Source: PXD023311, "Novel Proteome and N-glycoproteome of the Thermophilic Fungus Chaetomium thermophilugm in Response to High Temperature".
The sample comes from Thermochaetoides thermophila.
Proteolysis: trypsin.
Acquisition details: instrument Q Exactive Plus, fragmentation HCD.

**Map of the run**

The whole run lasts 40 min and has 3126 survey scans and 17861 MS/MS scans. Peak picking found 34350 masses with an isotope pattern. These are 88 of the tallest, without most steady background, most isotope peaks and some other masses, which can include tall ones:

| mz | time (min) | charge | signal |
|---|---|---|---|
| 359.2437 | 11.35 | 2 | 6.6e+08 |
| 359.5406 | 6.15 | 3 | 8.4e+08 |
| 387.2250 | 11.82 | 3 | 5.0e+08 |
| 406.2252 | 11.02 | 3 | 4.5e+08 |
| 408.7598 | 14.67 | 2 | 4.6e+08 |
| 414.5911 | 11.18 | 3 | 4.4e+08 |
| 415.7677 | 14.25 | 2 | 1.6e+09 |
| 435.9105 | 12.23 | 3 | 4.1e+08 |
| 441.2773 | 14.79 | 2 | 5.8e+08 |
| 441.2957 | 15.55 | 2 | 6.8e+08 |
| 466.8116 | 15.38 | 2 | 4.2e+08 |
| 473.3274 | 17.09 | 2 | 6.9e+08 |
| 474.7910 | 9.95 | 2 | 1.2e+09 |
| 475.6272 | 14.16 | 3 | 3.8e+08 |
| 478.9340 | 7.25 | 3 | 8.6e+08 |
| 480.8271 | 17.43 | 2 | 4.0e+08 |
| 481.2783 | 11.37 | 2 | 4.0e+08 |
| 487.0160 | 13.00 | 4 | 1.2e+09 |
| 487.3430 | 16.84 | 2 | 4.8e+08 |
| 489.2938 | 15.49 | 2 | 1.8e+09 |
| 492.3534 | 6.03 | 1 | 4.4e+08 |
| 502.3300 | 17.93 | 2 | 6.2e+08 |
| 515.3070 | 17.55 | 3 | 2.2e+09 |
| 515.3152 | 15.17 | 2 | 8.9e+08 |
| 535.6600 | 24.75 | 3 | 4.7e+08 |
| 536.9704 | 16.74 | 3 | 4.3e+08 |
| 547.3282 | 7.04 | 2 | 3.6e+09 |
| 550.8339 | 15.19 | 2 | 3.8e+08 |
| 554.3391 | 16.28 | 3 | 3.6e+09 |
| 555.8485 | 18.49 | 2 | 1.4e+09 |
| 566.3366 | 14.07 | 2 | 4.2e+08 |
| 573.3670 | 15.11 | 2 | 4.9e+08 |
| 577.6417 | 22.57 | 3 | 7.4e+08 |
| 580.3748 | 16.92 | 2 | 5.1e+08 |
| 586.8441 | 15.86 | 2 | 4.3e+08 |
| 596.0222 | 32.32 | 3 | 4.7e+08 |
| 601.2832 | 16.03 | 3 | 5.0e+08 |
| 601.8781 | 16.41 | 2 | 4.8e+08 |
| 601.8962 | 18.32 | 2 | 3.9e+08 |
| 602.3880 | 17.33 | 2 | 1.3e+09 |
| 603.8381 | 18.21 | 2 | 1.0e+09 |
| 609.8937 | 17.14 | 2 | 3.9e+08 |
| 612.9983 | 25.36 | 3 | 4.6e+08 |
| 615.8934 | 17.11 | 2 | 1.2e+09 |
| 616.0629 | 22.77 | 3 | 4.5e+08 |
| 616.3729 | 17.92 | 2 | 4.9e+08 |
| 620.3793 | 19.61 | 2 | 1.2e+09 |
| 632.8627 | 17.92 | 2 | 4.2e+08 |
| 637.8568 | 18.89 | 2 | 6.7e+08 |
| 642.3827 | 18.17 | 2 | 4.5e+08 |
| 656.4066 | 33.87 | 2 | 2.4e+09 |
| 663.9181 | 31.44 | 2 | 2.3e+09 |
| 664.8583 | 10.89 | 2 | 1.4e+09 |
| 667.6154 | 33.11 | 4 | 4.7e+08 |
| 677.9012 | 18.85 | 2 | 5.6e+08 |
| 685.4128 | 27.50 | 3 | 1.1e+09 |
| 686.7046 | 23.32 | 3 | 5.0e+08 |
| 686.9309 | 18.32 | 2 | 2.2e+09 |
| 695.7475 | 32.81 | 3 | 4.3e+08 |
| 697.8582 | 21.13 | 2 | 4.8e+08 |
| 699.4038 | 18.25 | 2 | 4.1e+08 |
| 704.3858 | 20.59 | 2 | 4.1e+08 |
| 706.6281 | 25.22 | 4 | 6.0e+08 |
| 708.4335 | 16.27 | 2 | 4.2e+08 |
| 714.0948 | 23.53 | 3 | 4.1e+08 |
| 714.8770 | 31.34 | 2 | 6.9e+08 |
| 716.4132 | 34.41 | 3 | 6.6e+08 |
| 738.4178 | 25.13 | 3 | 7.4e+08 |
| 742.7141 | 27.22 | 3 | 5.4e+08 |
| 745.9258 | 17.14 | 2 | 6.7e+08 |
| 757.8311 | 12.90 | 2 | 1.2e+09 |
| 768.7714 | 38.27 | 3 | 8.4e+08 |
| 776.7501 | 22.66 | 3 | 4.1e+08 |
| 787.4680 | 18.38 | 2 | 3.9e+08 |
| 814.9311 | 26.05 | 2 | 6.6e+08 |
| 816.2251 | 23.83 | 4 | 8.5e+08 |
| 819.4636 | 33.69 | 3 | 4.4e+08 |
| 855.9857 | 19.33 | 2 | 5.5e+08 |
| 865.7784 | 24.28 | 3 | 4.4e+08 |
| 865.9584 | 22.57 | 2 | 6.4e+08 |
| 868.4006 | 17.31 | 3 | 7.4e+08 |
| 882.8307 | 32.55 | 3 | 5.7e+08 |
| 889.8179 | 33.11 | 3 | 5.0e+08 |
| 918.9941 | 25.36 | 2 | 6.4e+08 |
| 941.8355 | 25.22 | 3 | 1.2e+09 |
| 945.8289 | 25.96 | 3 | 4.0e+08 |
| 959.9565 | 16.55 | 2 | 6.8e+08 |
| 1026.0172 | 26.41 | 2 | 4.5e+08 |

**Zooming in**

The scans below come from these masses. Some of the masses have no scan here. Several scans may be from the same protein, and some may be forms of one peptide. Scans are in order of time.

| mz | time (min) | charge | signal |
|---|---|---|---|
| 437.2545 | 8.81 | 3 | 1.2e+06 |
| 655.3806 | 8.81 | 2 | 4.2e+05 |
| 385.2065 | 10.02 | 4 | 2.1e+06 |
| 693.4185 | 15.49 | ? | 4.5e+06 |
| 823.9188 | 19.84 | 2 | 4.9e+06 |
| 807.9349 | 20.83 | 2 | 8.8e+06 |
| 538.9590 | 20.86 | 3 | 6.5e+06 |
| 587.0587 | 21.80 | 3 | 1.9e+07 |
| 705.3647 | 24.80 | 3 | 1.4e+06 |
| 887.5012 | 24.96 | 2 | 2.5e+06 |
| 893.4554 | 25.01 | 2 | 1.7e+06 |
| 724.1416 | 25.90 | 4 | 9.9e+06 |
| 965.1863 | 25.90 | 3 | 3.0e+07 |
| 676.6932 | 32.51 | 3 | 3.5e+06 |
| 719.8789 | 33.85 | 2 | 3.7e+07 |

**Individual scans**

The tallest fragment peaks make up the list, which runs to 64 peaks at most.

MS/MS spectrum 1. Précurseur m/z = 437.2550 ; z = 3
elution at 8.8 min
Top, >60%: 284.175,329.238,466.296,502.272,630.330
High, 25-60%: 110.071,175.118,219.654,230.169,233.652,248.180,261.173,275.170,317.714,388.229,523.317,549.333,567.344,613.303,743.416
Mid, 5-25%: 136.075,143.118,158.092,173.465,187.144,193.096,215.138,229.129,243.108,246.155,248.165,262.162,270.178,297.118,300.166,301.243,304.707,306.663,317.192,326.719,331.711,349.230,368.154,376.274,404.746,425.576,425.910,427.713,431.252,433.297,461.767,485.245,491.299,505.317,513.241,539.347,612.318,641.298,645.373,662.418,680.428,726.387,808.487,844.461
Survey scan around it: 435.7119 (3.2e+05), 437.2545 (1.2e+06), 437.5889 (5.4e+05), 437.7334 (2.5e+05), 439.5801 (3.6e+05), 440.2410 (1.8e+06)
Matched peaks:
y6	630.330
b2	466.296
y5	502.272
b3²⁺	284.175
b1	329.238
b2²⁺	233.652
y6-NH3	613.303
b3	567.344
b3-H2O²⁺	275.170
imm H	110.071
y1	175.118
y4	388.229
tag ion	230.169
b3-H2O	549.333
y7	743.416
y3	317.192
a1	301.243
b4	680.428
int(TL-CO)	187.144
y1-NH3	158.092
y2	246.155
y5-NH3	485.245
y2-NH3	229.129
b4-H2O	662.418
b4-H2O²⁺	331.711
a3	539.347
b5²⁺	404.746
y3-NH3	300.166
y7-NH3	726.387
b6²⁺	461.767
int(QN)	243.108
prec-H2O³⁺	431.252
y8	844.461
int(TL)	215.138
b5	808.487
Best candidate: [+229.1629]-VHTLQNAAAR
Posterior probability: 0.99
Other candidates: none

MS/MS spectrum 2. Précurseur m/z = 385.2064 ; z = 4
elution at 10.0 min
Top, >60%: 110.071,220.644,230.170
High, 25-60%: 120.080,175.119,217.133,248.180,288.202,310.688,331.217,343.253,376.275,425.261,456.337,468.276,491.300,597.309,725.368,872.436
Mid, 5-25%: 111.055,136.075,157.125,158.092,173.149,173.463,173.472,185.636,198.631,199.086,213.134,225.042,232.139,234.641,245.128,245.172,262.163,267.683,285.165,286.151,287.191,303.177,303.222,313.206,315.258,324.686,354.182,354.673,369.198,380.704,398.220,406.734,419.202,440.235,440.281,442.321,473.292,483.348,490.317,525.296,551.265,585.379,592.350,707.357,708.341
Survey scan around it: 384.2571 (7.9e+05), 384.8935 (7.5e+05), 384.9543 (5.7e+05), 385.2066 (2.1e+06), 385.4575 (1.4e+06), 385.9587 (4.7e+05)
Matched peaks:
imm H	110.071
tag ion	230.170
y1	175.119
y3	425.261
imm F	120.080
y5	597.309
b1	331.217
b2	468.276
y7	872.436
y6	725.368
int(PF-CO)	217.133
y2	288.202
b2²⁺	234.641
y6-NH3	708.341
y3²⁺	213.134
a2	440.281
b4-H2O²⁺	324.686
a1	303.222
y6-NH3²⁺	354.673
int(PF)	245.128
b3²⁺	285.165
b5-H2O²⁺	398.220
y6-H2O²⁺	354.182
y6-H2O	707.357
prec-H2O⁴⁺	380.704
y1-NH3	158.092
Best candidate: [+229.1629]-THTPFQGDHLR
Posterior probability: 0.99
Other candidates: none

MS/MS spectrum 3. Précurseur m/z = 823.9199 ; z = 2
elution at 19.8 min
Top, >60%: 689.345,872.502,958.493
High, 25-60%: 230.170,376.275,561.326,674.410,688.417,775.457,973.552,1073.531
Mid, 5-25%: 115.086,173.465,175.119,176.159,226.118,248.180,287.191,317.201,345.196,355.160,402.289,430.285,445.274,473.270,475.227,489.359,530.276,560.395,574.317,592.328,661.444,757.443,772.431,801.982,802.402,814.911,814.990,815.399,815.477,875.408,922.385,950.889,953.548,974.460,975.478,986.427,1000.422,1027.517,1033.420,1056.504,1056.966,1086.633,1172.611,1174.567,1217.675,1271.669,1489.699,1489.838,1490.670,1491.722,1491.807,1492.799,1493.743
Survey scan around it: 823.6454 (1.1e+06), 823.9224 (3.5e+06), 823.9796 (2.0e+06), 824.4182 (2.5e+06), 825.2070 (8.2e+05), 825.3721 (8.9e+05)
Matched peaks:
y9	958.493
b4	689.345
tag ion	230.170
y1	175.119
b2	473.270
b6	875.408
b1	287.191
y11	1174.567
y7	772.431
prec-NH3²⁺	815.399
b3	574.317
a2	445.274
b9	1172.611
prec-H2O²⁺	814.911
y4	475.227
Best candidate: [+229.1629]-GWTN[+0.9840]GEVVVGNER
Posterior probability: 0.99
Other candidates: none

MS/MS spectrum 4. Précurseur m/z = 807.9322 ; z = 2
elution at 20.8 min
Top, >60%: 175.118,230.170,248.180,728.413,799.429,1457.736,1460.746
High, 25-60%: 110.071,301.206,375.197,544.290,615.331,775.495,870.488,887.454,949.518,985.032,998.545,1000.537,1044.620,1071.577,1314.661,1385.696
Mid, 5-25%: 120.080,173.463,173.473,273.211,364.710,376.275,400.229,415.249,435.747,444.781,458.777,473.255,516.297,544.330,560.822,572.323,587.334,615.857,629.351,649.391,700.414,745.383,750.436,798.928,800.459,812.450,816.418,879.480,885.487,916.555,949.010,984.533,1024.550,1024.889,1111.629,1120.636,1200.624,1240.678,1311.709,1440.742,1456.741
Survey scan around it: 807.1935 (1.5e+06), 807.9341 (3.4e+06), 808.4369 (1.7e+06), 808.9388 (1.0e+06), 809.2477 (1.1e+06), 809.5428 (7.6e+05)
Matched peaks:
tag ion	230.170
prec-NH3²⁺	799.429
y1	175.118
b5	728.413
b4	615.331
y10	1071.577
y8	887.454
y12	1314.661
b3	544.290
b7	870.488
b8	998.545
y3	375.197
y9	1000.537
b1	301.206
b12	1440.742
b10	1240.678
a1	273.211
y11	1200.624
y7	816.418
prec-H2O²⁺	798.928
a3	516.297
b9	1111.629
b2	415.249
b11	1311.709
a5	700.414
a4	587.334
y6	745.383
Best candidate: [+229.1629]-ANEAIAAQLEAER
Posterior probability: 0.99
Other candidates: none

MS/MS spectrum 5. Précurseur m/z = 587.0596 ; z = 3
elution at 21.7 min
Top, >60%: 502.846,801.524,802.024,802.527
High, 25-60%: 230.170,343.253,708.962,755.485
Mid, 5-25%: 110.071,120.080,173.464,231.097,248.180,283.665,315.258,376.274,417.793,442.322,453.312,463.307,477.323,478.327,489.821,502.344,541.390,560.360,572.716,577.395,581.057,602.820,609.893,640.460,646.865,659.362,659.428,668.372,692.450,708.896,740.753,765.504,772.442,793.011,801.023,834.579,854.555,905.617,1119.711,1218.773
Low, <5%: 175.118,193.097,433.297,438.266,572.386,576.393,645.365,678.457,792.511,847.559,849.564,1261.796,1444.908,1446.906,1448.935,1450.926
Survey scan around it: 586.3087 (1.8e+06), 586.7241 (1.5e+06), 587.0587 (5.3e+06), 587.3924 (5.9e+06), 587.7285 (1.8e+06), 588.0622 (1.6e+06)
Matched peaks:
y5²⁺	502.846
tag ion	230.170
b5	755.485
y9²⁺	708.962
b1	343.253
y1	376.274
y8²⁺	659.428
b2	442.322
b3	541.390
a1	315.258
y7²⁺	609.893
y6²⁺	560.360
y4	905.617
y3	834.579
y3²⁺	417.793
y6	1119.711
prec-H2O³⁺	581.057
y4²⁺	453.312
b4	640.460
b6	854.555
b9²⁺	692.450
y7	1218.773
Best candidate: [+229.1629]-IVVVDVATK[+229.1629]K[+229.1629]
Posterior probability: 0.98
Other candidates: none

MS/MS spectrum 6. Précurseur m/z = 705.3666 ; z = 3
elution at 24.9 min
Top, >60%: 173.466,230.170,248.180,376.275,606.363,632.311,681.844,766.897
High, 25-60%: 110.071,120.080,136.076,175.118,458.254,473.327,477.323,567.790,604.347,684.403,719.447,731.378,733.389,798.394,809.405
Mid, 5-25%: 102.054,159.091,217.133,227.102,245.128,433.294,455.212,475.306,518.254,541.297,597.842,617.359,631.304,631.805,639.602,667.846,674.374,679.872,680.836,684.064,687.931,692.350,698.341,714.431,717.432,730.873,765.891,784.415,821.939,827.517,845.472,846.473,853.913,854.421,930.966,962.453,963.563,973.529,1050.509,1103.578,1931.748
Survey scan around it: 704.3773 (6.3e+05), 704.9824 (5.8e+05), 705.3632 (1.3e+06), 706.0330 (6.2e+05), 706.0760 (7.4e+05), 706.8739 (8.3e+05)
Matched peaks:
tag ion	230.170
b6	798.394
y1	175.118
b2	458.254
y5	617.359
y8	973.529
y7	845.472
imm E	102.054
Best candidate: [+229.1629]-NNPGADLTEQIN[+0.9840]SLLER
Posterior probability: 0.25
Other candidates: something else - 0.75

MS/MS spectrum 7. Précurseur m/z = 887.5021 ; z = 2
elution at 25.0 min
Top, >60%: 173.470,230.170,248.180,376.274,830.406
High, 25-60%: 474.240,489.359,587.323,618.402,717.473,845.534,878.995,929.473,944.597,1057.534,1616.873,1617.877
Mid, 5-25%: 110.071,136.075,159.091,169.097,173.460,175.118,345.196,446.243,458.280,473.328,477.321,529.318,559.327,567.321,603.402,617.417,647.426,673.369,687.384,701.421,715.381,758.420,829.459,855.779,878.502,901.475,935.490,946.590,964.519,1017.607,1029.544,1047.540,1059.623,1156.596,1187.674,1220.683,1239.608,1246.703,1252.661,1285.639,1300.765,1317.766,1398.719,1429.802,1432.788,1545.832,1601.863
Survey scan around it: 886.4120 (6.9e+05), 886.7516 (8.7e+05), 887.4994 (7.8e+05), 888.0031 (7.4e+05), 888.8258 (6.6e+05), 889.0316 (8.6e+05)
Matched peaks:
tag ion	230.170
y1	376.274
b5	830.406
y2	489.359
y6	944.597
b7	1057.534
y3	618.402
b6	929.473
b2	474.240
prec-NH3²⁺	878.995
b3	587.323
y5	845.534
y4	717.473
b9	1285.639
y7	1059.623
b1	345.196
b8	1156.596
prec-H2O²⁺	878.502
b4	715.381
a2	446.243
a7	1029.544
y8	1187.674
a4	687.384
a3	559.327
y9	1300.765
b10	1398.719
a6	901.475
y10	1429.802
Best candidate: [+229.1629]-DELQDVQVELK[+229.1629]
Posterior probability: 0.99
Other candidates: none

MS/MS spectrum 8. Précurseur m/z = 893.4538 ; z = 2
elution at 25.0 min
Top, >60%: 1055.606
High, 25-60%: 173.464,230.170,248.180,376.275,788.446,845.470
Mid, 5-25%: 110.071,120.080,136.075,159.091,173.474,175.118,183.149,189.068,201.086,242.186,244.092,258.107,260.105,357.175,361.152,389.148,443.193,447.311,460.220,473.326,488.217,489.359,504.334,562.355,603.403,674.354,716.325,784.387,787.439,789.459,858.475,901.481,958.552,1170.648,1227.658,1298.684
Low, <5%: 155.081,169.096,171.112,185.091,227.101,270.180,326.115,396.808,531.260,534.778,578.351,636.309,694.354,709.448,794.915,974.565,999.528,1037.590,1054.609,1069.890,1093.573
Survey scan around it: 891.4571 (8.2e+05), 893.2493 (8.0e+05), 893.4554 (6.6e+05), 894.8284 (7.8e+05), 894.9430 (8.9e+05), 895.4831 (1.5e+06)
Matched peaks:
y7	1055.606
y5	845.470
y1	376.275
y4	788.446
tag ion	230.170
y9	1227.658
y10	1298.684
b4	389.148
y2	562.355
b3	260.105
int(GAE)	258.107
b2	189.068
y6	958.552
int(GAEV)	357.175
a5	460.220
int(AE)	201.086
a4	361.152
b5	488.217
int(AGD)	244.092
imm W	159.091
y7-H2O	1037.590
int(GP)	155.081
int(VA)	171.112
int(PE)	227.101
Best candidate: MGAEVAGDPLGPEWK[+229.1629]
Posterior probability: 0.99
Other candidates: none

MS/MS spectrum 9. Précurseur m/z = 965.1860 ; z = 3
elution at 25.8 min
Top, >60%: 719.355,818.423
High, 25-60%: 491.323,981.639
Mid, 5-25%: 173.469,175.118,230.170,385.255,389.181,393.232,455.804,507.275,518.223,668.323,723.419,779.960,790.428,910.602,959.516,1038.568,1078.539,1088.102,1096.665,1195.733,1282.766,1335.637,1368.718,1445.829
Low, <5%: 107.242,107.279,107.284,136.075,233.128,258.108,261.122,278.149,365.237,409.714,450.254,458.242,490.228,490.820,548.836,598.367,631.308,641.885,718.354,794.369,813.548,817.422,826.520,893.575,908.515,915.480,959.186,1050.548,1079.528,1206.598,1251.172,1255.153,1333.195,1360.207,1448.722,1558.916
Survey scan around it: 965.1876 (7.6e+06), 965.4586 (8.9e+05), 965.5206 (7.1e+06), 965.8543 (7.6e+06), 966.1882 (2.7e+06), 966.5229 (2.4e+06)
Matched peaks:
b6	818.423
b5	719.355
y7²⁺	491.323
y7	981.639
int(PYQE)	518.223
y6	910.602
y10	1282.766
y8	1096.665
int(PYQ)	389.181
y16²⁺	1038.568
b8	1078.539
y11	1445.829
tag ion	230.170
prec-NH3³⁺	959.516
y17²⁺	1088.102
y3	385.255
b10	1335.637
y9	1195.733
y6²⁺	455.804
y11²⁺	723.419
y1	175.118
b1	393.232
a6	790.428
b3	507.275
y12²⁺	779.960
y10²⁺	641.885
int(PYQEL)	631.308
b9	1206.598
int(QE)	258.108
b11	1448.722
imm Y	136.075
prec-H2O³⁺	959.186
int(PY-CO)	233.128
y6-NH3	893.575
b2	450.254
y12	1558.916
int(PY)	261.122
y8²⁺	548.836
y21²⁺	1251.172
b19²⁺	1255.153
a1	365.237
y14²⁺	908.515
a8	1050.548
y5	813.548
int(PYQELY)	794.369
y9²⁺	598.367
b7	915.480
Best candidate: [+229.1629]-YGGPDVPYQELYSVDAPAK[+229.1629]PIR
Posterior probability: 0.99
Other candidates: none

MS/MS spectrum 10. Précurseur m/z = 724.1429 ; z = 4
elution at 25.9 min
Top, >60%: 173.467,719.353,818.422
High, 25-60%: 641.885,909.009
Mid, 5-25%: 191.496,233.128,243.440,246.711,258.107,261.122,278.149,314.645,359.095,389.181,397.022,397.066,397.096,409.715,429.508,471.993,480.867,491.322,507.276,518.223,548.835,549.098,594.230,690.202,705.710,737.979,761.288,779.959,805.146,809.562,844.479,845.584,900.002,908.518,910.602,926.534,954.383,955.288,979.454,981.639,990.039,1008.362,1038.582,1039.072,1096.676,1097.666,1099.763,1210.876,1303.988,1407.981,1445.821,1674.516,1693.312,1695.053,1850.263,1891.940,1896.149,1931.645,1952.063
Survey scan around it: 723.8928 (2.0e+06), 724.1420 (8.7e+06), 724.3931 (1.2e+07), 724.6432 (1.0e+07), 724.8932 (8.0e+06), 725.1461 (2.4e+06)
The same neutral mass as scan 9, at another charge and at about the same time. Shared peaks include that scan's b6, y6, y7, y7²⁺, y8²⁺, y10²⁺, y11 and y12²⁺.
Matched peaks:
b5	719.353
b6	818.422
y10²⁺	641.885
y13²⁺	844.479
y7²⁺	491.322
int(PYQE)	518.223
y12²⁺	779.959
int(PYQ)	389.181
y15²⁺	990.039
y7	981.639
y8²⁺	548.835
y14-NH3²⁺	900.002
y6	910.602
b3	507.276
y11	1445.821
Best candidate: [+229.1629]-YGGPDVPYQELYSVDAPAK[+229.1629]PIR
Posterior probability: 0.99
Other candidates: none

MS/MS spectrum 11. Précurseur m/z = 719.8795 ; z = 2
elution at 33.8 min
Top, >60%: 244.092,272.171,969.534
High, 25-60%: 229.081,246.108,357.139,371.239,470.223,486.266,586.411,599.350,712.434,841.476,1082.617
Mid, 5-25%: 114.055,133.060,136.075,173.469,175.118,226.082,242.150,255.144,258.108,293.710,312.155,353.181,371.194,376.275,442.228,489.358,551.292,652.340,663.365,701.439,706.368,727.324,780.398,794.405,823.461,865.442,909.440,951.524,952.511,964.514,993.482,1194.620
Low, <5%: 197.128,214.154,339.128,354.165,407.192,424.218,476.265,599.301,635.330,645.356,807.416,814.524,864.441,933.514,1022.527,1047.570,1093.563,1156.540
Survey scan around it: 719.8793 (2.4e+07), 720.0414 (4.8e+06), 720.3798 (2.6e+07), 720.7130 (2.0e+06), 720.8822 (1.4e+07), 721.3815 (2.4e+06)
Matched peaks:
y8	969.534
int(DQ)	244.092
y2	272.171
y3	371.239
b3	357.139
y7	841.476
b2	229.081
y9	1082.617
y6	712.434
y5	599.350
y4	486.266
b4	470.223
y8-NH3	952.511
y1	175.118
b6	727.324
y2-NH3	255.144
y8-H2O	951.524
b1	114.055
int(QE)	258.108
int(IQE)	371.194
int(DVP)	312.155
y7-H2O	823.461
int(QI)	242.150
int(IQE-H2O)	353.181
a4	442.228
int(VP)	197.128
y8-H2O²⁺	476.265
b3-H2O	339.128
int(QI-CO)	214.154
Best candidate: [+42.0106]-ADQIQELLDVPR
Posterior probability: 0.99
Other candidates: none

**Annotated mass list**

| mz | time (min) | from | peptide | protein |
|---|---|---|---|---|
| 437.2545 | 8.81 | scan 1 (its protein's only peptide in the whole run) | [+229.1629]-VHTLQNAAAR | Uncharacterized protein (G0SCP4) (rests on one peptide) |
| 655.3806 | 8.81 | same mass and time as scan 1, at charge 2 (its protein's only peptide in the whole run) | [+229.1629]-VHTLQNAAAR | Uncharacterized protein (G0SCP4) (rests on one peptide) |
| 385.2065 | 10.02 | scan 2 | [+229.1629]-THTPFQGDHLR | chitin synthase (G0S3N8) |
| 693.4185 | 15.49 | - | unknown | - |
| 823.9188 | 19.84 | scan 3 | [+229.1629]-GWTN[+0.9840]GEVVVGNER | chitin synthase (G0S3N8) |
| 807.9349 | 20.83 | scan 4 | [+229.1629]-ANEAIAAQLEAER | chitin synthase (G0S3N8) |
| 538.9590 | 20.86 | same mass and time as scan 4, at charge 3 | [+229.1629]-ANEAIAAQLEAER | chitin synthase (G0S3N8) |
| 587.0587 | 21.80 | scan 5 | [+229.1629]-IVVVDVATK[+229.1629]K[+229.1629] | Probable dipeptidyl-aminopeptidase B (G0S3Y9) |
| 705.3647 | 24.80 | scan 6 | [+229.1629]-NNPGADLTEQIN[+0.9840]SLLER (only a guess) | chitin synthase (G0S3N8), if the peptide is right |
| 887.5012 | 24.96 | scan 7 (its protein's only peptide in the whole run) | [+229.1629]-DELQDVQVELK[+229.1629] | Ubiquitin carboxyl-terminal hydrolase 19 (G0S547) (rests on one peptide) |
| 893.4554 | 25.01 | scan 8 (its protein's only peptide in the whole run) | MGAEVAGDPLGPEWK[+229.1629] | 40S ribosomal protein S6 (G0RY43) (rests on one peptide) |
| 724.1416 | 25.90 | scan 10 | [+229.1629]-YGGPDVPYQELYSVDAPAK[+229.1629]PIR | Probable dipeptidyl-aminopeptidase B (G0S3Y9) |
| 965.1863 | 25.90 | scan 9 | [+229.1629]-YGGPDVPYQELYSVDAPAK[+229.1629]PIR | Probable dipeptidyl-aminopeptidase B (G0S3Y9) |
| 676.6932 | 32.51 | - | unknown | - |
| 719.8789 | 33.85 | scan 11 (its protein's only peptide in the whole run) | [+42.0106]-ADQIQELLDVPR | Uncharacterized protein (G0SFD9) (rests on one peptide) |

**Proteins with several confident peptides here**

- Scans 2, 3 and 4: 3 peptides of chitin synthase (CTHT_0030060, G0S3N8, Chaetomium thermophilum). These scans cover residues 334-346, 568-580 and 1671-1681 of its 1789 residues. Scan 6 may belong here too.
- Scans 5, 9 and 10: 2 peptides of Probable dipeptidyl-aminopeptidase B (CTHT_0021920, G0S3Y9, Chaetomium thermophilum). These scans cover residues 317-326 and 474-495 of its 796 residues.